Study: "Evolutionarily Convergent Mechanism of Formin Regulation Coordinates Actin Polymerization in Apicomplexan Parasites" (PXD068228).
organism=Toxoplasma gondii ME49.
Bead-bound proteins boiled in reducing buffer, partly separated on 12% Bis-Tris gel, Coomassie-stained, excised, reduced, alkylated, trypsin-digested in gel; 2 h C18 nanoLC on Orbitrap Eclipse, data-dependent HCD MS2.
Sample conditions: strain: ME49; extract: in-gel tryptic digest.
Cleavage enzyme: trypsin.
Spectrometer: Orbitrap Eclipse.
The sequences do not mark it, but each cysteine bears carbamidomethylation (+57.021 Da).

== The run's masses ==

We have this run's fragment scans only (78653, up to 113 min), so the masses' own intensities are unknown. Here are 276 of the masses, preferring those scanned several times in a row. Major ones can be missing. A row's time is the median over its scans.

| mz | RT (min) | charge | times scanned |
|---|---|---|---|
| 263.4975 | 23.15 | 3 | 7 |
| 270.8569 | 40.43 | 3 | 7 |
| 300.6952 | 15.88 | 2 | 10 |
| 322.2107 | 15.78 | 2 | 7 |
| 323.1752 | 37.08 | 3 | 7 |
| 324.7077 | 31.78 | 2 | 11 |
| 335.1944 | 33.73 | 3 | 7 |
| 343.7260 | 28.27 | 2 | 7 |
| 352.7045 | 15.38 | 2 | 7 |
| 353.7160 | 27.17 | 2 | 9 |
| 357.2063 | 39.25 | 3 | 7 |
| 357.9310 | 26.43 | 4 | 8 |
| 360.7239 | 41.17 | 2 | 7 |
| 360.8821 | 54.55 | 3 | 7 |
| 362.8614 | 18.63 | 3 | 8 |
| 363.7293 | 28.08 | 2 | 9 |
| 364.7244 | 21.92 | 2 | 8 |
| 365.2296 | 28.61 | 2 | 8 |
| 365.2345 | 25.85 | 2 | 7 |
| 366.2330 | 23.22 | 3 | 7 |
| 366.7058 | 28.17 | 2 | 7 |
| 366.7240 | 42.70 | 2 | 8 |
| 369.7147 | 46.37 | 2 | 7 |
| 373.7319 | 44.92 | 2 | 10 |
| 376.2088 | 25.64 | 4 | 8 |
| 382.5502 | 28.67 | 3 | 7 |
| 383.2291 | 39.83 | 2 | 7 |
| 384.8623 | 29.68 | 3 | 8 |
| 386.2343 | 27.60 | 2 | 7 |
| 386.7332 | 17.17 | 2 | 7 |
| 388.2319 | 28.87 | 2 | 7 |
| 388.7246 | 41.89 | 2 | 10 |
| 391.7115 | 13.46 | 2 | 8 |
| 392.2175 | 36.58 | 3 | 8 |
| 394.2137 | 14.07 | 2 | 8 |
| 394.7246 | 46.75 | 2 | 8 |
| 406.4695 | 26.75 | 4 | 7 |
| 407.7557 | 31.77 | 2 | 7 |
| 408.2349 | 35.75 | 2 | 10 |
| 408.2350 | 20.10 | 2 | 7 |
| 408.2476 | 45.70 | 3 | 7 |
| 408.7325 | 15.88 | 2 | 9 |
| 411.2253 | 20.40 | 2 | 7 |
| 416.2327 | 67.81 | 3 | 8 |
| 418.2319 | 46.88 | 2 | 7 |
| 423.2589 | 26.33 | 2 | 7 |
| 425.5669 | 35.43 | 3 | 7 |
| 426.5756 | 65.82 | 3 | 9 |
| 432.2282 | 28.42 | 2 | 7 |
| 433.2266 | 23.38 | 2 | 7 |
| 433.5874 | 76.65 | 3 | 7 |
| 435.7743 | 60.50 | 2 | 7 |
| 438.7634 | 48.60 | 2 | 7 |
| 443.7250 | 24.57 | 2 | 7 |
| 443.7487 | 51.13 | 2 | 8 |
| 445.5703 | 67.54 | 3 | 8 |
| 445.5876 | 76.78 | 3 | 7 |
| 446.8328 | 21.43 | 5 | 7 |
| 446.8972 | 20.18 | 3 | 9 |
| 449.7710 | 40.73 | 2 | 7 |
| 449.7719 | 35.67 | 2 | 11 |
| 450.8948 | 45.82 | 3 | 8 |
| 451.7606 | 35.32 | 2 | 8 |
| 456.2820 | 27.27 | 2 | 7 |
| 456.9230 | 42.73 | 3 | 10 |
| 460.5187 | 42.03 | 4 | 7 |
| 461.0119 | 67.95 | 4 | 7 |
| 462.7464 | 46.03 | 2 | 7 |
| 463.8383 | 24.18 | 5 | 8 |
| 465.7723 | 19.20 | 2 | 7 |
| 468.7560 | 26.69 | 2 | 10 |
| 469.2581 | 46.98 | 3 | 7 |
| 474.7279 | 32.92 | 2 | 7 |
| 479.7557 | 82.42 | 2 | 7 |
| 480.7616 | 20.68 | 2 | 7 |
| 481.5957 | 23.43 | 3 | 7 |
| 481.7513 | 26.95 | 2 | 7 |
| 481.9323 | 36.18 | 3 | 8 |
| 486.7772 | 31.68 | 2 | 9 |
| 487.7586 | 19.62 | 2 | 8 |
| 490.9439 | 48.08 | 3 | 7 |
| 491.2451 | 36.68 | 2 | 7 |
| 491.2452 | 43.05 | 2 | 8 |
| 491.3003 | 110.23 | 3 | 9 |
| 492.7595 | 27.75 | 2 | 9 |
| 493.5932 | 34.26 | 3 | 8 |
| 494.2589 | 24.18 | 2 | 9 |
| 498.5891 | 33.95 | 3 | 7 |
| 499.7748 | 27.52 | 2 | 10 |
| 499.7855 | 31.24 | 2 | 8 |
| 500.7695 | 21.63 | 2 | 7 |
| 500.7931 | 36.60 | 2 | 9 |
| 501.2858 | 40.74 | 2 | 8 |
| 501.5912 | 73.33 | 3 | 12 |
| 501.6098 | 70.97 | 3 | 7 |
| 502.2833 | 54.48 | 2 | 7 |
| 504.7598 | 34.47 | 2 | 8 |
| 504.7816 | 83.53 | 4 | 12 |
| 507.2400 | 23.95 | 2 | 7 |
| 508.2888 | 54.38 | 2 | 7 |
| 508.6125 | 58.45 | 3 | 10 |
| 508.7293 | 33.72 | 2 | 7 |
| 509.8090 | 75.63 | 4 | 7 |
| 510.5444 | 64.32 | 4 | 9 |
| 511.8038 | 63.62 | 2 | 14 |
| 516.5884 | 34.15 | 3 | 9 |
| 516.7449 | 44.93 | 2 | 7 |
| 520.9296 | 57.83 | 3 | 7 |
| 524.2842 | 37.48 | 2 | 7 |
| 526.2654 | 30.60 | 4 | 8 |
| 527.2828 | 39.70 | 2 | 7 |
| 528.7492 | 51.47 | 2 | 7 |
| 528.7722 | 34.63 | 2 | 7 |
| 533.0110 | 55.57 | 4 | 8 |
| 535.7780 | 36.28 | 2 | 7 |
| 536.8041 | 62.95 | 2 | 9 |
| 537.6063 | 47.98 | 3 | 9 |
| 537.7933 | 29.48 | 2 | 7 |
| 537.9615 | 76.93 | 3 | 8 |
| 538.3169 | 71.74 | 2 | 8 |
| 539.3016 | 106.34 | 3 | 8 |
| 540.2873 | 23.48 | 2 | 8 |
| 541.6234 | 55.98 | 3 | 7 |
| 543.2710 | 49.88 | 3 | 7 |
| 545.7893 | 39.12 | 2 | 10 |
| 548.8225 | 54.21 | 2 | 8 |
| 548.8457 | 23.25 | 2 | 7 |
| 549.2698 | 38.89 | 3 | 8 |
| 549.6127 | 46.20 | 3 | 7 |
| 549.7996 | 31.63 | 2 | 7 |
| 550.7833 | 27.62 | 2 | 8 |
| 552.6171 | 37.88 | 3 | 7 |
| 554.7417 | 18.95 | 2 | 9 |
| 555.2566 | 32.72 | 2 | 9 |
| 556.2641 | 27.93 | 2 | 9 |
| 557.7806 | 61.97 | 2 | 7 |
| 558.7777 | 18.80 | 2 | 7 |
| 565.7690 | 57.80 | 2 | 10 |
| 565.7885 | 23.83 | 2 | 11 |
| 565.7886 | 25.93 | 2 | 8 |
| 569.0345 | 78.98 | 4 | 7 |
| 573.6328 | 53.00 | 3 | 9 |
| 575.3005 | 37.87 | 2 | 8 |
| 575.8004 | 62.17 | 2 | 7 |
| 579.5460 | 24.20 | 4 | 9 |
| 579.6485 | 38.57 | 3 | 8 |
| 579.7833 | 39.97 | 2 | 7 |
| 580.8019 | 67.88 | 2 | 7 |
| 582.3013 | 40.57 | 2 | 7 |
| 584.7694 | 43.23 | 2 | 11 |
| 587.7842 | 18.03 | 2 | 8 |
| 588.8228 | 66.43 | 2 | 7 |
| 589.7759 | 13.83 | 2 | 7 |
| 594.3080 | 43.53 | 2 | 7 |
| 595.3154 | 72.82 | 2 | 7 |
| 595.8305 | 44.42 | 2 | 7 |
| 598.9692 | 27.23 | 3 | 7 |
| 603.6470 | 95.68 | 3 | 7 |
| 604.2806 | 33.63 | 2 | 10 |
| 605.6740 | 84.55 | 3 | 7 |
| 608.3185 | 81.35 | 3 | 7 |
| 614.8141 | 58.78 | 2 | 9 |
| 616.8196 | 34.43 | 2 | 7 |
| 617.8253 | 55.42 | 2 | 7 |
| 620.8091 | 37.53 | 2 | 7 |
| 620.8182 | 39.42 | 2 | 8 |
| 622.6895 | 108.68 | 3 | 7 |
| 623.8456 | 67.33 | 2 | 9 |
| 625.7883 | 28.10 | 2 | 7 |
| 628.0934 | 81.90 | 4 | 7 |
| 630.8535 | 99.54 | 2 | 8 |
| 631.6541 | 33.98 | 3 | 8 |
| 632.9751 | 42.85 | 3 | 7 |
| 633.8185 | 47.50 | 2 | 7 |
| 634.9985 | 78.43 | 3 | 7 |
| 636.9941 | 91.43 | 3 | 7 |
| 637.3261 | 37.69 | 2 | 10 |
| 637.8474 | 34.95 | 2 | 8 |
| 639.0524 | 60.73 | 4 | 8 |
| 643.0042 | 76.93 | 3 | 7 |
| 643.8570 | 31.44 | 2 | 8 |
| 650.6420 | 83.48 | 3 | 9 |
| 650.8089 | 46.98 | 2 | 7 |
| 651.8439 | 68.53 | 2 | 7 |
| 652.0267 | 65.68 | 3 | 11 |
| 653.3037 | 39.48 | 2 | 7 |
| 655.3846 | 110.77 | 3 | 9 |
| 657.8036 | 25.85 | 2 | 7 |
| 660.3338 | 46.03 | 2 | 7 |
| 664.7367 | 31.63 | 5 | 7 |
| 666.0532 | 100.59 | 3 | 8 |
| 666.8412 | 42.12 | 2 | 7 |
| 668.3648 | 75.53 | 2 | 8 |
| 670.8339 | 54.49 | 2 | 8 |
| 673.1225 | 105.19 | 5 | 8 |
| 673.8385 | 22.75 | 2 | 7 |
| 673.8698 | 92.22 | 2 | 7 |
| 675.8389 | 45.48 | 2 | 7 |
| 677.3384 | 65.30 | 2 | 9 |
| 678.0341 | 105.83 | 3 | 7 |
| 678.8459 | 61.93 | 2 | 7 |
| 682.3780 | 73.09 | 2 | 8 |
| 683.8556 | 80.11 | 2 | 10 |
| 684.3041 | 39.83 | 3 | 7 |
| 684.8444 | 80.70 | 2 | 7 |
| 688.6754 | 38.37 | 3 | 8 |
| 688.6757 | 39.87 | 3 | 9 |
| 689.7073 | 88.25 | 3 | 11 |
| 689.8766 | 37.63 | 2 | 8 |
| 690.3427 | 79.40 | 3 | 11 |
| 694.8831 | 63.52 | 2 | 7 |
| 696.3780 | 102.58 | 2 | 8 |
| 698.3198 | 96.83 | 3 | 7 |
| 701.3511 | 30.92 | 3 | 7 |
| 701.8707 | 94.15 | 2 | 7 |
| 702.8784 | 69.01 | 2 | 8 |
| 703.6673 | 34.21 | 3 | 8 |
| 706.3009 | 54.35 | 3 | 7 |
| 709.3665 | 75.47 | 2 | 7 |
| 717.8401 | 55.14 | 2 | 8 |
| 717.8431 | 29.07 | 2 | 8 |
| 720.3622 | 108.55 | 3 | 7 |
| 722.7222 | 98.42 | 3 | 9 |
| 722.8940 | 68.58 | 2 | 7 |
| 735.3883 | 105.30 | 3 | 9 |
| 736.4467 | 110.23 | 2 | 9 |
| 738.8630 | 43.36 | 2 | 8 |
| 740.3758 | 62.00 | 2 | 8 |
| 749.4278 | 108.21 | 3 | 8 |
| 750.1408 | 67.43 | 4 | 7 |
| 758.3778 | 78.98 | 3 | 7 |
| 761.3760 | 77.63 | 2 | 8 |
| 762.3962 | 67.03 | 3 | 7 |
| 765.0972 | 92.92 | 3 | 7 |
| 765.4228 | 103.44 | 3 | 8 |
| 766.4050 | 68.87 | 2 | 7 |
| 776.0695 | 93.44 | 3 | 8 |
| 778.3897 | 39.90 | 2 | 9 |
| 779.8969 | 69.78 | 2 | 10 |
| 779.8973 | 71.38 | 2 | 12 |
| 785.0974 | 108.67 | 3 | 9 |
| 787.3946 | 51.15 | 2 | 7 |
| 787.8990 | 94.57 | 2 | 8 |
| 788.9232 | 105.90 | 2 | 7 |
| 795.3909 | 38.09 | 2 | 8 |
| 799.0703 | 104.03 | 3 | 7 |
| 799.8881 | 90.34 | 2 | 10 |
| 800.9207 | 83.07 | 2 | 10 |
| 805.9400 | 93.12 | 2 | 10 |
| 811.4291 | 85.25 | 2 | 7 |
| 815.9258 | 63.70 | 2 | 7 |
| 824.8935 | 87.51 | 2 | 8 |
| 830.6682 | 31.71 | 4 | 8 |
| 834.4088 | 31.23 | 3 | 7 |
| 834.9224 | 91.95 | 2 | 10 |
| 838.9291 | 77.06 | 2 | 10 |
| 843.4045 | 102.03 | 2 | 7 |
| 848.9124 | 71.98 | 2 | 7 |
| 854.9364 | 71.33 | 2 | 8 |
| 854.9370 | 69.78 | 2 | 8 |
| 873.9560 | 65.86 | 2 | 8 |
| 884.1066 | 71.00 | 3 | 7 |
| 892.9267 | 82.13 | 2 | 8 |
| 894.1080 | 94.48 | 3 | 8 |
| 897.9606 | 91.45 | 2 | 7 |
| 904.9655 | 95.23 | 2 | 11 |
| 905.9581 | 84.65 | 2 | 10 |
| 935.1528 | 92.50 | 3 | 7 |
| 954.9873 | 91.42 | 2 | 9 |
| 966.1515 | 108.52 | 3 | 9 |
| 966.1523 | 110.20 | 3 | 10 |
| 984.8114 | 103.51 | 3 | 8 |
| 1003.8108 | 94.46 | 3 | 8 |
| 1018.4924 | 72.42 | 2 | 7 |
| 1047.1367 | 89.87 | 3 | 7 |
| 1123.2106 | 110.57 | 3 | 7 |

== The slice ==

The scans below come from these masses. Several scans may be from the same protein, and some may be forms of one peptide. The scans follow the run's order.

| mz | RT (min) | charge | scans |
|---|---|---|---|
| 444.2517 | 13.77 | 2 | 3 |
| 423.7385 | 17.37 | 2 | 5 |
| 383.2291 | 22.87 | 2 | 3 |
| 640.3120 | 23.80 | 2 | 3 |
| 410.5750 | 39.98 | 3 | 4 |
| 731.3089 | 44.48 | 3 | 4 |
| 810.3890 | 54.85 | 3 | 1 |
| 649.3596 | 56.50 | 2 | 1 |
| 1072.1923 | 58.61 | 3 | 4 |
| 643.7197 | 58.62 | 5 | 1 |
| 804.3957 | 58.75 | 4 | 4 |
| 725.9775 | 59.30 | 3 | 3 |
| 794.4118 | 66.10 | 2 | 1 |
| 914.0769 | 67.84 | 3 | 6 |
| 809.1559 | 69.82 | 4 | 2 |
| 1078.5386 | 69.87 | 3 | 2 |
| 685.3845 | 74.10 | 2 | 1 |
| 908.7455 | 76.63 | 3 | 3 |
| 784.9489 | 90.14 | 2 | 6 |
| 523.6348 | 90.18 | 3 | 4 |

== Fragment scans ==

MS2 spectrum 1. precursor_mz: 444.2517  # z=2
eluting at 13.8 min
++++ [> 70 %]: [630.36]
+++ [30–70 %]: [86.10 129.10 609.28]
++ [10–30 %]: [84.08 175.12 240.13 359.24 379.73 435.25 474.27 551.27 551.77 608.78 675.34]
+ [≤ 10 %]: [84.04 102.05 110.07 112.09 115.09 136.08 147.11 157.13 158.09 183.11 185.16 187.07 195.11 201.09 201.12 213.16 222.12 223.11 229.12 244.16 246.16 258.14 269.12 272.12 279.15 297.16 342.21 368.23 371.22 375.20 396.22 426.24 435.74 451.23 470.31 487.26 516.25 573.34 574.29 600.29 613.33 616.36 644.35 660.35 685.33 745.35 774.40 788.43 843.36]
Peaks accounted for: 84.04 is immonium E-18, 84.08 is immonium K-17, 86.10 is immonium L/I, 102.05 is a1, 112.09 is immonium R-17, 158.09 is y1-17, 175.12 is y1, 201.12 is DL-28 internal, 229.12 is DL internal, 240.13 is b2-18, 246.16 is y2, 258.14 is b2, 272.12 is GVD internal, 297.16 is b3-18, 342.21 is y3-17, 359.24 is y3, 371.22 is y7-17^2, 379.73 is y7^2, 396.22 is b4-18, 435.25 is precursor-18^2, 435.74 is precursor-17^2, 474.27 is y4, 573.34 is y5, 613.33 is y6-17, 630.36 is y6
Sequences that fit:
  EKGVDLAR	99%
From: Dihydrolipoamide acetyltransferase component of pyruvate dehydrogenase complex (TGRH88_007270, A0A7J6KDQ1)

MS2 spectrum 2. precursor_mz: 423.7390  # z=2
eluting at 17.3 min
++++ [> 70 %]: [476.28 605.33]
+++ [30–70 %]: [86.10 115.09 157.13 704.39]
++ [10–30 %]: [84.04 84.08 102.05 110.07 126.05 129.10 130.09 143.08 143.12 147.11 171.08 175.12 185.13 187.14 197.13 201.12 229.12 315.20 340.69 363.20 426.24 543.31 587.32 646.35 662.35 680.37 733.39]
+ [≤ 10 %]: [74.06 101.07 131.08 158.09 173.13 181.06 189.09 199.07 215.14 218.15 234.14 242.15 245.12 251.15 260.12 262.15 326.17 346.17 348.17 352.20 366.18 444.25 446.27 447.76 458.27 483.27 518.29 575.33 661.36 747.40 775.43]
Peaks accounted for: 74.06 is immonium T, 84.04 is immonium E-18, 86.10 is immonium L/I, 102.05 is immonium E, 115.09 is a2, 143.08 is b2, 158.09 is y1-17, 171.08 is TS-18 internal, 175.12 is y1, 187.14 is IT-28 internal, 189.09 is TS internal, 197.13 is IT-18 internal, 201.12 is VE-28 internal, 215.14 is IT internal, 229.12 is VE internal, 242.15 is b3, 245.12 is y2-17, 262.15 is y2, 346.17 is y3-17, 363.20 is y3, 458.27 is y4-18, 476.28 is y4, 587.32 is y5-18, 605.33 is y5, 704.39 is y6, 775.43 is y7
Sequences that fit:
  AAVEITSR	99%
From: Dihydrolipoamide acetyltransferase component of pyruvate dehydrogenase complex (TGRH88_007270, A0A7J6KDQ1)
Apparently also in the isolation window: ESSATLHVEPAK [z=3] - 147.11 is y1, 218.15 is y2, 315.20 is y3, 444.25 is y4, 543.31 is y5, 680.37 is y6

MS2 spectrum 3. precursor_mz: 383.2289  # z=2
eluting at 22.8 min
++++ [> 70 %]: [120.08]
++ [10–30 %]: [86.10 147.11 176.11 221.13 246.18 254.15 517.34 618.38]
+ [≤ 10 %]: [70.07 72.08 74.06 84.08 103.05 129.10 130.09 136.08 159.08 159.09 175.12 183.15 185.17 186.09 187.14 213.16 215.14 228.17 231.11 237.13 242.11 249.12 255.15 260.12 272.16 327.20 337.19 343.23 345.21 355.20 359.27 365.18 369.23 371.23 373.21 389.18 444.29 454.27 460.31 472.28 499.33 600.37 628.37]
Peaks accounted for: 72.08 is immonium V, 74.06 is immonium T, 84.08 is immonium K-17, 86.10 is immonium L/I, 120.08 is immonium F, 129.10 is y1-18, 130.09 is y1-17, 147.11 is y1, 159.08 is TG internal, 185.17 is IV-28 internal, 187.14 is TI-28 internal, 213.16 is IV internal, 215.14 is TI internal, 221.13 is a2, 228.17 is y2-18, 231.11 is b2-18, 242.11 is TGT-18 internal, 246.18 is y2, 249.12 is b2, 254.15 is GTI-18 internal, 260.12 is TGT internal, 272.16 is GTI internal, 359.27 is y3, 371.23 is GTIV internal, 373.21 is TGTI internal, 389.18 is b4-18, 460.31 is y4, 499.33 is y5-18, 517.34 is y5, 600.37 is y6-18, 618.38 is y6
Sequences that fit:
  FTGTIVK	99%
From: Dihydrolipoamide acetyltransferase component of pyruvate dehydrogenase complex (TGRH88_007270, A0A7J6KDQ1)

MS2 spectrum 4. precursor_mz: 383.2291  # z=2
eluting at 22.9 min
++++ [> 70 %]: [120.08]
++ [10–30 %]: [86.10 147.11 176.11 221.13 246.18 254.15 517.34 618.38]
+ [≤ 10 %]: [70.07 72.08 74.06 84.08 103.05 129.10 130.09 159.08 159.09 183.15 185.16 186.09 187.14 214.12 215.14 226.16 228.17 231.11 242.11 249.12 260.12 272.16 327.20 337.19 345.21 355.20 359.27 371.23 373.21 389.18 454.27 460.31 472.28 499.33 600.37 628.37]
The same precursor as scan 3 and at about the same time. Shared peaks include that scan's b2, y1, y2, y3, y4, y5 and y6.
Peaks accounted for: 72.08 is immonium V, 74.06 is immonium T, 84.08 is immonium K-17, 86.10 is immonium L/I, 120.08 is immonium F, 129.10 is y1-18, 130.09 is y1-17, 147.11 is y1, 159.08 is TG internal, 187.14 is TI-28 internal, 215.14 is TI internal, 221.13 is a2, 228.17 is y2-18, 231.11 is b2-18, 242.11 is TGT-18 internal, 246.18 is y2, 249.12 is b2, 254.15 is GTI-18 internal, 260.12 is TGT internal, 272.16 is GTI internal, 359.27 is y3, 371.23 is GTIV internal, 373.21 is TGTI internal, 389.18 is b4-18, 460.31 is y4, 499.33 is y5-18, 517.34 is y5, 600.37 is y6-18, 618.38 is y6
Sequences that fit:
  FTGTIVK	99%
From: Dihydrolipoamide acetyltransferase component of pyruvate dehydrogenase complex (TGRH88_007270, A0A7J6KDQ1)

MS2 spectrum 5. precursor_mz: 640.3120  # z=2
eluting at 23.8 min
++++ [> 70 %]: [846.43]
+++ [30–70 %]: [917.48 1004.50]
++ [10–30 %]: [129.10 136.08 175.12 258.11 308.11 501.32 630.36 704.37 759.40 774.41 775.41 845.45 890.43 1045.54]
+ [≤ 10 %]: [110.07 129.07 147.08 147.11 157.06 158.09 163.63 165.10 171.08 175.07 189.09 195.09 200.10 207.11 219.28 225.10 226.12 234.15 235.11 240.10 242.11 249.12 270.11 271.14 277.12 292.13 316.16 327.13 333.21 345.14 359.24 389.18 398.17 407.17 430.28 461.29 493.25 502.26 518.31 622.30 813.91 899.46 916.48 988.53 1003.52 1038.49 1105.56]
Peaks accounted for: 147.08 is a2, 157.06 is b2-18, 158.09 is y1-17, 171.08 is ST-18 internal, 175.07 is b2, 175.12 is y1, 189.09 is ST internal, 258.11 is b3-18, 345.14 is b4-18, 359.24 is y3, 430.28 is y4, 501.32 is y5, 630.36 is y6, 759.40 is y7, 846.43 is y8, 899.46 is y9-18, 917.48 is y9, 1004.50 is y10, 1105.56 is y11
Sequences that fit:
  SSTSASEEAAALR	99%
From: Uncharacterized protein (TGME49_214740, S8ESY9)
Apparently also in the isolation window: YAGAAAGAETIQR [z=2] - 235.11 is b2, 292.13 is b3, 774.41 is y7, 845.45 is y8, 916.48 is y9

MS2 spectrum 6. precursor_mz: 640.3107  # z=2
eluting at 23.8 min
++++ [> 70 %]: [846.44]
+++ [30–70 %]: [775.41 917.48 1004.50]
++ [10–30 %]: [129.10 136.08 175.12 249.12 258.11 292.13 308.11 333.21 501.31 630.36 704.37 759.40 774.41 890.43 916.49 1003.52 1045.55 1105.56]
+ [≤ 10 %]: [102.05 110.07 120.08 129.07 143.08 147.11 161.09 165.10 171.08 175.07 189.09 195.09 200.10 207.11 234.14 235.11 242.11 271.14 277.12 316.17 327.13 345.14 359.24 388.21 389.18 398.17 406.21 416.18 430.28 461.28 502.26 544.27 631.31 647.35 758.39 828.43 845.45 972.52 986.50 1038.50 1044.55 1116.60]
Same precursor as scan 5 and at about the same time. The peaks in common include that scan's y4, y5, y6, y7, y8, y9, y10 and y11.
Peaks accounted for: 102.05 is immonium E, 143.08 is AA internal, 161.09 is ST-28 internal, 171.08 is ST-18 internal, 175.07 is b2, 175.12 is y1, 189.09 is ST internal, 258.11 is b3-18, 345.14 is b4-18, 359.24 is y3, 416.18 is b5-18, 430.28 is y4, 501.31 is y5, 544.27 is y11-18^2, 630.36 is y6, 631.31 is precursor-18^2, 759.40 is y7, 828.43 is y8-18, 846.44 is y8, 917.48 is y9, 986.50 is y10-18, 1004.50 is y10, 1105.56 is y11
Sequences that fit:
  SSTSASEEAAALR	99%
From: Uncharacterized protein (TGME49_214740, S8ESY9)
Apparently also in the isolation window: YAGAAAGAETIQR [z=2] - 235.11 is b2, 292.13 is b3, 774.41 is y7, 845.45 is y8, 916.49 is y9

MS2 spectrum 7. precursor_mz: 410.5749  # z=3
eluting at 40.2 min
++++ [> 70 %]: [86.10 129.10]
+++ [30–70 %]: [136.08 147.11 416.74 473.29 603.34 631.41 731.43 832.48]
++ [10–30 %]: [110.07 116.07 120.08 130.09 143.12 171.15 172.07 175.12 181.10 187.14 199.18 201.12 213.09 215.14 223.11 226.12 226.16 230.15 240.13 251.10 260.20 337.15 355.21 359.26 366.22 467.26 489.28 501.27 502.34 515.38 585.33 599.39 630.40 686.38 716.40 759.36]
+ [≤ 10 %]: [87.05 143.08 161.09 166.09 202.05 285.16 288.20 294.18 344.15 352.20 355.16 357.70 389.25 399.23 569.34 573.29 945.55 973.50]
Peaks accounted for: 86.10 is immonium L/I, 87.05 is a1, 129.10 is y1-18, 130.09 is y1-17, 147.11 is y1, 172.07 is b2, 260.20 is y2, 285.16 is b3, 344.15 is EDV internal, 357.70 is y6-17^2, 359.26 is y3, 366.22 is y6^2, 416.74 is y7^2, 473.29 is y8^2, 585.33 is y5-18, 603.34 is y5, 731.43 is y6, 832.48 is y7
Sequences that fit:
  NGLITKEDVLK	99%
From: Dihydrolipoamide acetyltransferase component of pyruvate dehydrogenase complex (TGRH88_007270, A0A7J6KDQ1)

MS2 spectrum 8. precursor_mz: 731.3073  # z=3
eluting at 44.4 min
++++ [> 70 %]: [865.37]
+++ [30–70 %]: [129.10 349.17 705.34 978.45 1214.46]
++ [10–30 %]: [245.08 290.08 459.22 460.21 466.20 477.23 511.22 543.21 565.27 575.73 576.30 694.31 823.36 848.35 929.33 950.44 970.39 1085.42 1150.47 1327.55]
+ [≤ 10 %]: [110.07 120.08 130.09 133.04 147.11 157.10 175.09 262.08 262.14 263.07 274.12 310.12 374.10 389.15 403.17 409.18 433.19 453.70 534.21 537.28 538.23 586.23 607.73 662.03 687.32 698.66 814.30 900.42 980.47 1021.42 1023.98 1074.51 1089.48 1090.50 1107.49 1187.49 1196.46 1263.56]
Peaks accounted for: 110.07 is immonium H, 129.10 is a2, 130.09 is y1-17, 133.04 is immonium C(cam), 147.11 is y1, 157.10 is b2, 245.08 is DE internal, 262.08 is CE-28 internal, 262.14 is y2, 263.07 is M[Oxidation]D internal, 274.12 is LC internal, 290.08 is CE internal, 310.12 is GDH internal, 349.17 is y3, 389.15 is CEV internal, 403.17 is ELC internal, 409.18 is VGDH internal, 433.19 is y7^2, 459.22 is y4-18, 460.21 is y4-17, 466.20 is b5, 477.23 is y4, 534.21 is b10-18^2, 543.21 is b10^2, 565.27 is b6, 576.30 is y5, 607.73 is b11^2, 687.32 is y6-18, 694.31 is b7, 705.34 is y6, 823.36 is b8, 865.37 is y7, 970.39 is b9, 978.45 is y8, 1021.42 is b10-64, 1085.42 is b10, 1089.48 is y9-18, 1107.49 is y9, 1150.47 is b11-64, 1196.46 is b11-18, 1214.46 is b11, 1327.55 is b12
Sequences that fit:
  GVGDHVEEM[Oxidation]DELCEVQSDK	99%
From: Dihydrolipoamide acetyltransferase component of pyruvate dehydrogenase complex (TGRH88_007270, A0A7J6KDQ1)

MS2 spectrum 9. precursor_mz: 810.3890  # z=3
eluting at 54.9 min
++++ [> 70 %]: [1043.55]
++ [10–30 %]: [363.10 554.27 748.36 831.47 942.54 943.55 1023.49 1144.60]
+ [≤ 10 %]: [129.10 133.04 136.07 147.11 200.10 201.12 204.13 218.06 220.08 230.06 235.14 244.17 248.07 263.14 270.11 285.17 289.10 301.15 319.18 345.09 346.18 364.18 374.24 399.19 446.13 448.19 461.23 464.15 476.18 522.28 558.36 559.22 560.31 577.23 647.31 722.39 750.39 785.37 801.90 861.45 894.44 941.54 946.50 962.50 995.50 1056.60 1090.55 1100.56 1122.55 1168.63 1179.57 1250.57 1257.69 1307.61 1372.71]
Peaks accounted for: 129.10 is y1-18, 133.04 is immonium C(cam), 147.11 is y1, 244.17 is y2, 270.11 is PGD internal, 285.17 is b3, 399.19 is DPVS internal, 554.27 is b6, 647.31 is y6, 722.39 is a8, 748.36 is y7, 750.39 is b8, 861.45 is y8, 894.44 is b10, 962.50 is y9, 1023.49 is b11, 1090.55 is y10, 1122.55 is b12, 1179.57 is b13, 1307.61 is y12
Sequences that fit:
  AGRPGDPVSGEVGCQTLTSVGCPK	99%
From: Uncharacterized protein (TGME49_214740, S8ESY9)

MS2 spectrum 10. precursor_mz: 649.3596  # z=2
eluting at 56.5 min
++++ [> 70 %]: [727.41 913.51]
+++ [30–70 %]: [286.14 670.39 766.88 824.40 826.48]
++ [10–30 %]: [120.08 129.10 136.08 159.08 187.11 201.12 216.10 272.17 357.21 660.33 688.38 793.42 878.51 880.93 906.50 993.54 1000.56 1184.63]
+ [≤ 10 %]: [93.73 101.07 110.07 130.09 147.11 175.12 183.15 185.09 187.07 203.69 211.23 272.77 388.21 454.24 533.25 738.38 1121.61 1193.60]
Peaks accounted for: 175.12 is y1, 185.09 is SP internal, 187.11 is VS internal, 201.12 is LS internal, 272.17 is y2, 286.14 is b3, 670.39 is y6, 727.41 is y7, 826.48 is y8, 913.51 is y9, 1184.63 is y12
Sequences that fit:
  IGDVSVGPTLSPR	99%
From: Uncharacterized protein (TGME49_214740, S8ESY9)

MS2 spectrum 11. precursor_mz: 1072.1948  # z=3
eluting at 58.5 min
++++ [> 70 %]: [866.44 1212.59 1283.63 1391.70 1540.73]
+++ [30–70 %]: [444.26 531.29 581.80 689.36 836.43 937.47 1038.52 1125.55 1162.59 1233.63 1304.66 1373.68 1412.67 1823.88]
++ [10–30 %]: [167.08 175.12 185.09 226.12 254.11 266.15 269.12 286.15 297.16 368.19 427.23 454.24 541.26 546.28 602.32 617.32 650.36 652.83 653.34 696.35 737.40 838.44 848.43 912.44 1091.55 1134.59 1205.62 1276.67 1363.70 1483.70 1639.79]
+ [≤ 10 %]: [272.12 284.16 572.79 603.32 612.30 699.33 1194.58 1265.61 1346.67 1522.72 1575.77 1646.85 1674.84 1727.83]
Peaks accounted for: 167.08 is SP-18 internal, 175.12 is y1, 185.09 is SP internal, 226.12 is PQ internal, 254.11 is SPS-18 internal, 266.15 is y5^2, 269.12 is b2-17, 272.12 is SPS internal, 284.16 is PVS internal, 286.15 is b2, 297.16 is PQA internal, 368.19 is PQAA internal, 427.23 is y4-17, 444.26 is y4, 454.24 is b4, 531.29 is y5, 541.26 is PSVGAE internal, 546.28 is b10^2, 572.79 is b11-18^2, 581.80 is b11^2, 602.32 is y6, 617.32 is b12^2, 650.36 is b6, 652.83 is b13^2, 653.34 is b13^2 M+1, 689.36 is y7, 696.35 is b14^2, 737.40 is b7, 836.43 is y8, 838.44 is a8, 848.43 is b8-18, 866.44 is b8, 912.44 is y19^2, 937.47 is y9, 1038.52 is y10, 1091.55 is b10, 1125.55 is y11, 1134.59 is a11, 1162.59 is b11, 1194.58 is y12-18, 1205.62 is a12, 1212.59 is y12, 1233.63 is b12, 1265.61 is y13-18, 1276.67 is a13, 1283.63 is y13, 1304.66 is b13, 1363.70 is a14, 1373.68 is b14-18, 1391.70 is b14, 1412.67 is y14, 1483.70 is y15, 1522.72 is y16-18, 1540.73 is y16, 1575.77 is b16, 1639.79 is y17, 1646.85 is a17, 1674.84 is b17, 1823.88 is y19
Sequences that fit:
  ERPAPVSEPQAAASPSVGAEASSTTFSASPATR	99%
From: Dihydrolipoamide acetyltransferase component of pyruvate dehydrogenase complex (TGRH88_007270, A0A7J6KDQ1)

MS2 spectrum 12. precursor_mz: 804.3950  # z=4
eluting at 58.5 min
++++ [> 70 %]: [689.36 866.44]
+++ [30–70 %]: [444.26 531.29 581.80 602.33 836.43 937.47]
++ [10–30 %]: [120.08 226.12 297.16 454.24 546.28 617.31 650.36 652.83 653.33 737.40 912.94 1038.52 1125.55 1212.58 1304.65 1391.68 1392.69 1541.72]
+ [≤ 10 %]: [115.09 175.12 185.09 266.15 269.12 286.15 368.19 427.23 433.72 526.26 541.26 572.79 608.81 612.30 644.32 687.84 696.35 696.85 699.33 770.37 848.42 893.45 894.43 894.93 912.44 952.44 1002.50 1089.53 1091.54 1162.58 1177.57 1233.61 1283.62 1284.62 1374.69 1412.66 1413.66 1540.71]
Same neutral mass as scan 11, in a different charge state and at about the same time. Shared peaks include scan 11's y9, y10, y11, y12, y13, y14, y16 and y19^2.
Peaks accounted for: 120.08 is immonium F, 175.12 is y1, 185.09 is SP internal, 226.12 is PQ internal, 266.15 is y5^2, 269.12 is b2-17, 286.15 is b2, 297.16 is PQA internal, 368.19 is PQAA internal, 427.23 is y4-17, 433.72 is b8^2, 444.26 is y4, 454.24 is b4, 526.26 is PQAAAS internal, 531.29 is y5, 541.26 is PSVGAE internal, 546.28 is b10^2, 572.79 is b11-18^2, 581.80 is b11^2, 602.33 is y6, 617.31 is b12^2, 644.32 is b13-17^2, 650.36 is b6, 652.83 is b13^2, 653.33 is b13^2 M+1, 687.84 is b14-17^2, 689.36 is y7, 696.35 is b14^2, 696.85 is b14^2 M+1, 737.40 is b7, 836.43 is y8, 848.42 is b8-18, 866.44 is b8, 912.44 is y19^2, 912.94 is y19^2 M+1, 937.47 is y9, 1038.52 is y10, 1091.54 is b10, 1125.55 is y11, 1162.58 is b11, 1212.58 is y12, 1233.61 is b12, 1283.62 is y13, 1284.62 is y13 M+1, 1304.65 is b13, 1391.68 is b14, 1392.69 is b14 M+1, 1412.66 is y14, 1413.66 is y14 M+1, 1540.71 is y16, 1541.72 is y16 M+1
Sequences that fit:
  ERPAPVSEPQAAASPSVGAEASSTTFSASPATR	98%
From: Dihydrolipoamide acetyltransferase component of pyruvate dehydrogenase complex (TGRH88_007270, A0A7J6KDQ1)

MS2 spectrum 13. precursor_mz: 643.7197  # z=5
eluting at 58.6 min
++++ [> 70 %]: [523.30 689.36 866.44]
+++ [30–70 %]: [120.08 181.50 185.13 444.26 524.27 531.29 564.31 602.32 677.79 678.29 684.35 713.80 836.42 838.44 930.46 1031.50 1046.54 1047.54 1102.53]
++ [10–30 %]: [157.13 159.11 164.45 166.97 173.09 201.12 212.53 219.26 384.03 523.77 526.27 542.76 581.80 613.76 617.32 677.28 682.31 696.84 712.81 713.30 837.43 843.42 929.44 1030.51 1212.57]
Same neutral mass as scan 11, at another charge and at about the same time. Shared peaks include scan 11's b11^2, b12^2, y4, y5, y6, y7, y8 and y12.
Peaks accounted for: 120.08 is immonium F, 444.26 is y4, 531.29 is y5, 581.80 is b11^2, 602.32 is y6, 617.32 is b12^2, 689.36 is y7, 836.42 is y8, 838.44 is a8, 866.44 is b8, 1212.57 is y12
Sequences that fit:
  ERPAPVSEPQAAASPSVGAEASSTTFSASPATR	90%
From: Dihydrolipoamide acetyltransferase component of pyruvate dehydrogenase complex (TGRH88_007270, A0A7J6KDQ1)

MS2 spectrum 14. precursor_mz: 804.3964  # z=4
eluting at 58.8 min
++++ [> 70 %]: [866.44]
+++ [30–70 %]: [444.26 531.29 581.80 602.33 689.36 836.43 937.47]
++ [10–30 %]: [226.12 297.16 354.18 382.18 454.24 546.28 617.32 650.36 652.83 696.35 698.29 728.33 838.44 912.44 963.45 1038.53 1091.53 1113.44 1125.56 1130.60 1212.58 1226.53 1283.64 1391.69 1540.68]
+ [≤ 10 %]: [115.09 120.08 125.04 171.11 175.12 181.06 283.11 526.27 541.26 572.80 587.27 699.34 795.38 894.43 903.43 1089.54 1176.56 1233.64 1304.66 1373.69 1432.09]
The same precursor as scan 12 and at about the same time. The peaks in common include scan 12's y7, y8, y9, y10, y11, y12, y13 and y19^2.
Peaks accounted for: 120.08 is immonium F, 175.12 is y1, 226.12 is PQ internal, 297.16 is PQA internal, 444.26 is y4, 454.24 is b4, 526.27 is PQAAAS internal, 531.29 is y5, 541.26 is PSVGAE internal, 546.28 is b10^2, 572.80 is b11-18^2, 581.80 is b11^2, 602.33 is y6, 617.32 is b12^2, 650.36 is b6, 652.83 is b13^2, 689.36 is y7, 696.35 is b14^2, 836.43 is y8, 838.44 is a8, 866.44 is b8, 903.43 is y19-18^2, 912.44 is y19^2, 937.47 is y9, 1038.53 is y10, 1125.56 is y11, 1212.58 is y12, 1233.64 is b12, 1283.64 is y13, 1304.66 is b13, 1373.69 is b14-18, 1391.69 is b14
Sequences that fit:
  ERPAPVSEPQAAASPSVGAEASSTTFSASPATR	99%
From: Dihydrolipoamide acetyltransferase component of pyruvate dehydrogenase complex (TGRH88_007270, A0A7J6KDQ1)

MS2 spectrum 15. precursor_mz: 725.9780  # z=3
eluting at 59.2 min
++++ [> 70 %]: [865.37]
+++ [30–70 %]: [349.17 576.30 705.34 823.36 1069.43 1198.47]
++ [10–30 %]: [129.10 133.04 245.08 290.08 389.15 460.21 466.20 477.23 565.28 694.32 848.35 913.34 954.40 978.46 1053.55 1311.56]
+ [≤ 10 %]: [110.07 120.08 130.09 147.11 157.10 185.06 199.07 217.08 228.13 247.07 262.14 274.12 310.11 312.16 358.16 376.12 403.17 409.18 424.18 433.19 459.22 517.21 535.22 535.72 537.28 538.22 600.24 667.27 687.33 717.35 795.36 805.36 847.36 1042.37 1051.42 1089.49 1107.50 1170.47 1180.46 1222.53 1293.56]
Relative to scan 8, the neutral mass is about 15.99 Da lighter. The peaks in common include that scan's y3, y4, y5, y6, y7, y7^2, y8 and y9. Moved by the same mass, divided by the ion's charge: scan 8's b9 to 954.40, b10 to 1069.43, b10^2 to 535.22, b11 to 1198.47, b12 to 1311.56.
Peaks accounted for: 110.07 is immonium H, 129.10 is a2, 130.09 is y1-17, 133.04 is immonium C(cam), 147.11 is y1, 157.10 is b2, 217.08 is DE-28 internal, 228.13 is VQ internal, 245.08 is DE internal, 247.07 is MD internal, 262.14 is y2, 274.12 is LC internal, 290.08 is CE internal, 310.11 is GDH internal, 349.17 is y3, 358.16 is VEE internal, 376.12 is EMD internal, 389.15 is CEV internal, 403.17 is ELC internal, 409.18 is VGDH internal, 424.18 is y7-18^2, 433.19 is y7^2, 459.22 is y4-18, 460.21 is y4-17, 466.20 is b5, 477.23 is y4, 517.21 is CEVQ internal, 535.22 is b10^2, 535.72 is b10^2 M+1, 537.28 is a6, 565.28 is b6, 576.30 is y5, 687.33 is y6-18, 694.32 is b7, 705.34 is y6, 795.36 is a8, 823.36 is b8, 847.36 is y7-18, 848.35 is y7-17, 865.37 is y7, 954.40 is b9, 978.46 is y8, 1051.42 is b10-18, 1069.43 is b10, 1089.49 is y9-18, 1107.50 is y9, 1180.46 is b11-18, 1198.47 is b11, 1222.53 is y10, 1311.56 is b12
Sequences that fit:
  GVGDHVEEMDELCEVQSDK	99%
From: Dihydrolipoamide acetyltransferase component of pyruvate dehydrogenase complex (TGRH88_007270, A0A7J6KDQ1)

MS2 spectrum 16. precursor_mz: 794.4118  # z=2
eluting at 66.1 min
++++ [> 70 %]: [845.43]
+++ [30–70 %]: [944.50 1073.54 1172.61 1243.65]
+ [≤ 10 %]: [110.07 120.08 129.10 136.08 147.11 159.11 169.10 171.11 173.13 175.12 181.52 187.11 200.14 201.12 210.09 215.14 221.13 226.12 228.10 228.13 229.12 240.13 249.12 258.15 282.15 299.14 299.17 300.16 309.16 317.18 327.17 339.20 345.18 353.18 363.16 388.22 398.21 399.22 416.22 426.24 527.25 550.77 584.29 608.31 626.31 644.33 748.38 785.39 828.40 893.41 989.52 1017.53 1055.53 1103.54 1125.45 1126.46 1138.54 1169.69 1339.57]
Peaks accounted for: 159.11 is SV-28 internal, 169.10 is PA internal, 171.11 is VA internal, 175.12 is y1, 187.11 is SV internal, 201.12 is VE-28 internal, 228.10 is b3-18, 229.12 is VE internal, 240.13 is SVA-18 internal, 258.15 is SVA internal, 282.15 is AVE-18 internal, 300.16 is AVE internal, 317.18 is a4, 327.17 is b4-18, 345.18 is b4, 388.22 is a5, 398.21 is b5-18, 399.22 is VAVE internal, 416.22 is b5, 626.31 is b7-18, 644.33 is b7, 748.38 is y7, 828.40 is y8-17, 845.43 is y8, 944.50 is y9, 1055.53 is y10-18, 1073.54 is y10, 1172.61 is y11, 1243.65 is y12
Sequences that fit:
  ASSVAVEVPACLAASR	90%
From: Uncharacterized protein (TGME49_214740, S8ESY9)

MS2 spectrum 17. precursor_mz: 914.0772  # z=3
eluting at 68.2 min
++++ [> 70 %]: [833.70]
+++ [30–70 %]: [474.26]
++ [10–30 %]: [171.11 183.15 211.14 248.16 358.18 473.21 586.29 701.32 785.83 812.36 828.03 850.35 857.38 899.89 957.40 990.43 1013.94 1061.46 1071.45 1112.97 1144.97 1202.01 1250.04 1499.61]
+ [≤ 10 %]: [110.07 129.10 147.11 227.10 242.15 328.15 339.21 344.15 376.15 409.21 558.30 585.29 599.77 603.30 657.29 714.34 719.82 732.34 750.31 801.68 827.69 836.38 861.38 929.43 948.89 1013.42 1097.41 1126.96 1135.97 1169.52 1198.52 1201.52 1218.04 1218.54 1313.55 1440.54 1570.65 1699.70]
Peaks accounted for: 110.07 is immonium H, 129.10 is y1-18, 147.11 is y1, 171.11 is b2, 183.15 is PL-28 internal, 211.14 is PL internal, 227.10 is EP internal, 242.15 is b3, 248.16 is y2, 328.15 is PET internal, 339.21 is b4, 344.15 is DID internal, 358.18 is PLM[Oxidation] internal, 376.15 is LM[Oxidation]D internal, 473.21 is PLM[Oxidation]D internal, 474.26 is y4, 585.29 is y5-18, 586.29 is PLM[Oxidation]DI internal, 599.77 is y10^2, 603.30 is y5, 657.29 is y11^2, 701.32 is PLM[Oxidation]DID internal, 714.34 is b7, 732.34 is y6, 750.31 is y13^2, 785.83 is y14^2, 833.70 is y22^3, 850.35 is y15^2, 857.38 is y23^3, 861.38 is y7, 899.89 is y16^2, 948.89 is y17-17^2, 957.40 is y17^2, 990.43 is y8, 1013.94 is y18^2, 1061.46 is y9, 1071.45 is y19^2, 1112.97 is y20-64^2, 1135.97 is y20-18^2, 1144.97 is y20^2, 1169.52 is y21-64^2, 1198.52 is y10, 1201.52 is y21^2, 1202.01 is y21^2 M+1, 1218.04 is y22-64^2, 1218.54 is y22-64^2 M+1, 1250.04 is y22^2, 1313.55 is y11, 1499.61 is y13, 1570.65 is y14, 1699.70 is y15
Sequences that fit:
  IGAPLM[Oxidation]DIDVEAGEDHAEEEEPETK	99%
From: Dihydrolipoamide acetyltransferase component of pyruvate dehydrogenase complex (TGRH88_007270, A0A7J6KDQ1)

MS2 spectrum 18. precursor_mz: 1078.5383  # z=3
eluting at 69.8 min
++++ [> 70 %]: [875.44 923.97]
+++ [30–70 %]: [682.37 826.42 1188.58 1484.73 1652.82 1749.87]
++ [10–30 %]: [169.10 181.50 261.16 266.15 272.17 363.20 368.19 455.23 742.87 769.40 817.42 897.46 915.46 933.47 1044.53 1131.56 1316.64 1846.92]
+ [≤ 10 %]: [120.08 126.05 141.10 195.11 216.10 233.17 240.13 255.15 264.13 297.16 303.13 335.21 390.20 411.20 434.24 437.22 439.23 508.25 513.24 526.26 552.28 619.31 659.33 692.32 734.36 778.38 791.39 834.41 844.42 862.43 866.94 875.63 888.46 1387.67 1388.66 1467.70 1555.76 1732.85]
Peaks accounted for: 120.08 is immonium F, 141.10 is AP-28 internal, 169.10 is AP internal, 195.11 is PP internal, 216.10 is SQ internal, 233.17 is a2, 240.13 is AAP internal, 255.15 is y2-17, 261.16 is b2, 266.15 is PPA internal, 272.17 is y2, 297.16 is PAQ internal, 303.13 is SSQ internal, 363.20 is PPPA internal, 368.19 is PAAQ internal, 390.20 is b3, 411.20 is PNAQ internal, 434.24 is PPAPA internal, 455.23 is PAAQS internal, 508.25 is PNAQP internal, 552.28 is PAAQSP internal, 682.37 is y6, 692.32 is b6, 734.36 is y15-17^2, 742.87 is y15^2, 769.40 is y7, 778.38 is y16^2, 791.39 is b7, 826.42 is y8, 844.42 is b8-18, 862.43 is b8, 866.94 is y18-17^2, 875.44 is y18^2, 897.46 is y9, 915.46 is b9-18, 923.97 is y19^2, 933.47 is b9, 1044.53 is y10, 1131.56 is y11, 1188.58 is y12, 1316.64 is y13, 1387.67 is b14, 1467.70 is b15-17, 1484.73 is b15, 1555.76 is y16, 1652.82 is y17, 1732.85 is b18-17, 1749.87 is b18, 1846.92 is b19
Sequences that fit:
  FLESSQVAAPAAQSPPPAPAQGSFAGSPNAQPR	99%
From: Dihydrolipoamide acetyltransferase component of pyruvate dehydrogenase complex (TGRH88_007270, A0A7J6KDQ1)

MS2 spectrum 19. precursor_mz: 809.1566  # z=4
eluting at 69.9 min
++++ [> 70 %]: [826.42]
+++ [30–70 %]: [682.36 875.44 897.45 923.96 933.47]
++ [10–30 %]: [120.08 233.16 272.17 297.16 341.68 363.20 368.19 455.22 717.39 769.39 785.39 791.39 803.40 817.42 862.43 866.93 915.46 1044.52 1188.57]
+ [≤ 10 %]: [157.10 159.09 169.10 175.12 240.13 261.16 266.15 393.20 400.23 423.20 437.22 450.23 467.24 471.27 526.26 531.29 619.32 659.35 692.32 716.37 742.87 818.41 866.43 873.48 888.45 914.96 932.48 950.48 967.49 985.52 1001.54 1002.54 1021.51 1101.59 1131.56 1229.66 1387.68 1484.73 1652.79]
Same neutral mass as scan 18, at another charge and at about the same time. Shared peaks include that scan's y8, y9, y10, y11, y12, y15^2, y18^2 and y19^2.
Peaks accounted for: 120.08 is immonium F, 169.10 is AP internal, 175.12 is y1, 233.16 is a2, 240.13 is AAP internal, 261.16 is b2, 266.15 is PPA internal, 272.17 is y2, 297.16 is PAQ internal, 341.68 is y6^2, 363.20 is PPPA internal, 368.19 is PAAQ internal, 400.23 is y3, 455.22 is PAAQS internal, 471.27 is y4, 531.29 is PPPAPA internal, 682.36 is y6, 692.32 is b6, 742.87 is y15^2, 769.39 is y7, 791.39 is b7, 826.42 is y8, 862.43 is b8, 866.43 is y18-18^2, 866.93 is y18-18^2 M+1, 875.44 is y18^2, 897.45 is y9, 914.96 is y19-18^2, 915.46 is b9-18, 923.96 is y19^2, 933.47 is b9, 1044.52 is y10, 1131.56 is y11, 1188.57 is y12, 1387.68 is b14, 1484.73 is b15
Sequences that fit:
  FLESSQVAAPAAQSPPPAPAQGSFAGSPNAQPR	99%
From: Dihydrolipoamide acetyltransferase component of pyruvate dehydrogenase complex (TGRH88_007270, A0A7J6KDQ1)

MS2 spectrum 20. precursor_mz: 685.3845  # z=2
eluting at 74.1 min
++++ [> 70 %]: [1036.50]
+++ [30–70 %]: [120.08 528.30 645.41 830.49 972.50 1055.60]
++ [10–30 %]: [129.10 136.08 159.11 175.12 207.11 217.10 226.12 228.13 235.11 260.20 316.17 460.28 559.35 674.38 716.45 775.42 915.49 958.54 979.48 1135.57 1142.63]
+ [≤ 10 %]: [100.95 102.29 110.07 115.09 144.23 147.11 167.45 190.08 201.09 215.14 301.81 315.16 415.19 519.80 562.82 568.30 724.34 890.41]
Peaks accounted for: 120.08 is immonium F, 175.12 is y1, 228.13 is b3, 315.16 is b4, 528.30 is y9^2, 562.82 is y10-18^2, 645.41 is y5, 716.45 is y6, 830.49 is y7, 958.54 is y8, 1055.60 is y9, 1142.63 is y10
Sequences that fit:
  GGISPQNAPIFLR	99%
From: Uncharacterized protein (TGME49_214740, S8ESY9)

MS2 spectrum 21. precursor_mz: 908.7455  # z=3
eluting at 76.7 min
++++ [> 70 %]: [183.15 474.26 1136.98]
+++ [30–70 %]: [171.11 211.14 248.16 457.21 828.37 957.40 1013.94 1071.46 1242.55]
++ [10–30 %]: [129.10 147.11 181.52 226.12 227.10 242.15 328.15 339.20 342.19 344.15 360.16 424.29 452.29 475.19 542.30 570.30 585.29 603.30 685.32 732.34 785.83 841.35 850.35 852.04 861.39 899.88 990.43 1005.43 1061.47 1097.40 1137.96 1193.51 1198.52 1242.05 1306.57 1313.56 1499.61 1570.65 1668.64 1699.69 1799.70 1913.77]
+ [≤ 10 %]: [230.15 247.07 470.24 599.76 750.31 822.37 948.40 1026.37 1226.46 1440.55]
Against scan 17, the neutral mass is about 16.00 Da lighter. Recurring here: that scan's y14, y14^2, y15, y15^2, y16^2, y17^2, y18^2 and y19^2. Moved by the same mass, divided by the ion's charge: scan 17's y20^2 to 1136.98, y21^2 to 1193.51, y22^2 to 1242.05, y22^3 to 828.37, y23^3 to 852.04.
Peaks accounted for: 129.10 is y1-18, 147.11 is y1, 171.11 is b2, 183.15 is PL-28 internal, 211.14 is PL internal, 226.12 is GAP internal, 227.10 is EP internal, 230.15 is y2-18, 242.15 is b3, 247.07 is MD internal, 248.16 is y2, 328.15 is PET internal, 339.20 is b4, 342.19 is PLM internal, 344.15 is DID internal, 360.16 is LMD internal, 424.29 is a5, 452.29 is b5, 457.21 is PLMD internal, 474.26 is y4, 475.19 is MDID internal, 570.30 is PLMDI internal, 585.29 is y5-18, 599.76 is y10^2, 603.30 is y5, 685.32 is PLMDID internal, 732.34 is y6, 750.31 is y13^2, 785.83 is y14^2, 828.37 is y22^3, 841.35 is y15-18^2, 850.35 is y15^2, 852.04 is y23^3, 861.39 is y7, 899.88 is y16^2, 948.40 is y17-18^2, 957.40 is y17^2, 990.43 is y8, 1005.43 is y18-17^2, 1013.94 is y18^2, 1061.47 is y9, 1071.46 is y19^2, 1136.98 is y20^2, 1193.51 is y21^2, 1198.52 is y10, 1242.05 is y22^2, 1242.55 is y22^2 M+1, 1313.56 is y11, 1499.61 is y13, 1570.65 is y14, 1699.69 is y15
Sequences that fit:
  IGAPLMDIDVEAGEDHAEEEEPETK	99%
From: Dihydrolipoamide acetyltransferase component of pyruvate dehydrogenase complex (TGRH88_007270, A0A7J6KDQ1)

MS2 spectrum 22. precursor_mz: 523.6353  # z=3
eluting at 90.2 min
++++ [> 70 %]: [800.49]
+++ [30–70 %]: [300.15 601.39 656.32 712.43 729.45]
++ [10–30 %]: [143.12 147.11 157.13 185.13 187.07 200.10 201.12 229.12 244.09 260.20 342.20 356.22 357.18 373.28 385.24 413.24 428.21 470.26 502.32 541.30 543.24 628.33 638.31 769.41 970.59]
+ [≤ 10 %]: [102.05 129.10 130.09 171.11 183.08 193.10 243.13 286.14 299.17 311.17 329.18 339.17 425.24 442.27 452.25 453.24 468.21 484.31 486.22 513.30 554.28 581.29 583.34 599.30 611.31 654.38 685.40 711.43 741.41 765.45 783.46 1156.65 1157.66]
Peaks accounted for: 102.05 is immonium E, 129.10 is y1-18, 130.09 is y1-17, 143.12 is IG-28 internal, 147.11 is y1, 157.13 is a2, 171.11 is IG internal, 185.13 is b2, 187.07 is AD internal, 200.10 is AQ internal, 201.12 is DI-28 internal, 229.12 is DI internal, 243.13 is EL internal, 244.09 is GEG internal, 260.20 is y2, 286.14 is DIG internal, 299.17 is AQV internal, 300.15 is b3, 339.17 is QVE-18 internal, 342.20 is VEL internal, 356.22 is y6-18^2, 357.18 is QVE internal, 373.28 is y3, 385.24 is a4, 413.24 is b4, 428.21 is AQVE internal, 442.27 is a5, 452.25 is b5-18, 470.26 is b5, 484.31 is y4-18, 502.32 is y4, 581.29 is b6-18, 599.30 is b6, 601.39 is y5, 628.33 is a7, 638.31 is b7-18, 656.32 is b7, 711.43 is y6-18, 712.43 is y6-17, 729.45 is y6, 741.41 is a8, 769.41 is b8, 783.46 is y7-17, 800.49 is y7, 970.59 is y9, 1156.65 is y11, 1157.66 is y11 M+1
Sequences that fit:
  LADIGEGIAQVELLK	99%
From: Dihydrolipoamide acetyltransferase component of pyruvate dehydrogenase complex (TGRH88_007270, A0A7J6KDQ1)

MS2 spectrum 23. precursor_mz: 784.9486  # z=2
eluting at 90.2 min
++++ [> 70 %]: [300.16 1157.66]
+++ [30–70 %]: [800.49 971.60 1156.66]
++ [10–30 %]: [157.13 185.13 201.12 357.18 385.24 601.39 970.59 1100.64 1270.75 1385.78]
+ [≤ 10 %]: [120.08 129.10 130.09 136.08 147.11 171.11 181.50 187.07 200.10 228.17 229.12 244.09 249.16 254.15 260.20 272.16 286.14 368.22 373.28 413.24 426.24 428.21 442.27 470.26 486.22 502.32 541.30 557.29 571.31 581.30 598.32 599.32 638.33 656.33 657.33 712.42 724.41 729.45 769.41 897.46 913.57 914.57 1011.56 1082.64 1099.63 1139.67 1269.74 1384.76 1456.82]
Same neutral mass as scan 22, in a different charge state and at about the same time. Shared peaks include that scan's y2, y3, y4, y5, y6, y7, y9 and y11.
Peaks accounted for: 129.10 is y1-18, 130.09 is y1-17, 147.11 is y1, 157.13 is a2, 171.11 is IG internal, 185.13 is b2, 187.07 is AD internal, 200.10 is AQ internal, 201.12 is DI-28 internal, 229.12 is DI internal, 244.09 is GEG internal, 260.20 is y2, 272.16 is a3, 286.14 is DIG internal, 300.16 is b3, 357.18 is QVE internal, 373.28 is y3, 385.24 is a4, 413.24 is b4, 428.21 is AQVE internal, 442.27 is a5, 470.26 is b5, 502.32 is y4, 581.30 is b6-18, 601.39 is y5, 656.33 is b7, 712.42 is y6-17, 729.45 is y6, 769.41 is b8, 800.49 is y7, 913.57 is y8, 970.59 is y9, 1099.63 is y10, 1156.66 is y11, 1269.74 is y12, 1384.76 is y13
Sequences that fit:
  LADIGEGIAQVELLK	99%
From: Dihydrolipoamide acetyltransferase component of pyruvate dehydrogenase complex (TGRH88_007270, A0A7J6KDQ1)

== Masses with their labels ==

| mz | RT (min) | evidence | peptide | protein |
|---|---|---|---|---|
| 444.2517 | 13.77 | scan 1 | EKGVDLAR | Dihydrolipoamide acetyltransferase component of pyruvate dehydrogenase complex (A0A7J6KDQ1) |
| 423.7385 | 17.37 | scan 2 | AAVEITSR | Dihydrolipoamide acetyltransferase component of pyruvate dehydrogenase complex (A0A7J6KDQ1) |
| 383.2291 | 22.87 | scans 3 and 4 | FTGTIVK | Dihydrolipoamide acetyltransferase component of pyruvate dehydrogenase complex (A0A7J6KDQ1) |
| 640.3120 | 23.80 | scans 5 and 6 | SSTSASEEAAALR | Uncharacterized protein (S8ESY9) |
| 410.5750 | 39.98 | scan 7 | NGLITKEDVLK | Dihydrolipoamide acetyltransferase component of pyruvate dehydrogenase complex (A0A7J6KDQ1) |
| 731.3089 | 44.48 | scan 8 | GVGDHVEEM[Oxidation]DELCEVQSDK | Dihydrolipoamide acetyltransferase component of pyruvate dehydrogenase complex (A0A7J6KDQ1) |
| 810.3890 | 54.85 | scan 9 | AGRPGDPVSGEVGCQTLTSVGCPK | Uncharacterized protein (S8ESY9) |
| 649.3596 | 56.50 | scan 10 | IGDVSVGPTLSPR | Uncharacterized protein (S8ESY9) |
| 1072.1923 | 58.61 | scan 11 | ERPAPVSEPQAAASPSVGAEASSTTFSASPATR | Dihydrolipoamide acetyltransferase component of pyruvate dehydrogenase complex (A0A7J6KDQ1) |
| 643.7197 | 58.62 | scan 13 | ERPAPVSEPQAAASPSVGAEASSTTFSASPATR | Dihydrolipoamide acetyltransferase component of pyruvate dehydrogenase complex (A0A7J6KDQ1) |
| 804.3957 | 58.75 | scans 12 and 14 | ERPAPVSEPQAAASPSVGAEASSTTFSASPATR | Dihydrolipoamide acetyltransferase component of pyruvate dehydrogenase complex (A0A7J6KDQ1) |
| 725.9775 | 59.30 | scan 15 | GVGDHVEEMDELCEVQSDK | Dihydrolipoamide acetyltransferase component of pyruvate dehydrogenase complex (A0A7J6KDQ1) |
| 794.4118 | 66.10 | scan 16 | ASSVAVEVPACLAASR | Uncharacterized protein (S8ESY9) |
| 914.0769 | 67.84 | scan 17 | IGAPLM[Oxidation]DIDVEAGEDHAEEEEPETK | Dihydrolipoamide acetyltransferase component of pyruvate dehydrogenase complex (A0A7J6KDQ1) |
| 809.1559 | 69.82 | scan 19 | FLESSQVAAPAAQSPPPAPAQGSFAGSPNAQPR | Dihydrolipoamide acetyltransferase component of pyruvate dehydrogenase complex (A0A7J6KDQ1) |
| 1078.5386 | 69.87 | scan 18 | FLESSQVAAPAAQSPPPAPAQGSFAGSPNAQPR | Dihydrolipoamide acetyltransferase component of pyruvate dehydrogenase complex (A0A7J6KDQ1) |
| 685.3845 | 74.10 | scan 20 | GGISPQNAPIFLR | Uncharacterized protein (S8ESY9) |
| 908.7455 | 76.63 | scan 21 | IGAPLMDIDVEAGEDHAEEEEPETK | Dihydrolipoamide acetyltransferase component of pyruvate dehydrogenase complex (A0A7J6KDQ1) |
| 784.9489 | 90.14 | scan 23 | LADIGEGIAQVELLK | Dihydrolipoamide acetyltransferase component of pyruvate dehydrogenase complex (A0A7J6KDQ1) |
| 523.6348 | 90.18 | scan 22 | LADIGEGIAQVELLK | Dihydrolipoamide acetyltransferase component of pyruvate dehydrogenase complex (A0A7J6KDQ1) |

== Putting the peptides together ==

- Scans 1, 2, 3, 4, 7, 8, 11, 12, 13, 14, 15, 17, 18, 19, 21, 22 and 23: 9 peptides of Dihydrolipoamide acetyltransferase component of pyruvate dehydrogenase complex (TGRH88_007270, A0A7J6KDQ1). These scans cover residues 76-90, 94-127, 138-195, 200-207 and 214-257 of its 510 residues.
- Scans 5, 6, 9, 10, 16 and 20: 5 peptides of Uncharacterized protein (TGME49_214740, S8ESY9). These scans cover residues 565-577, 598-613, 756-768, 1214-1226 and 1285-1308 of its 1568 residues.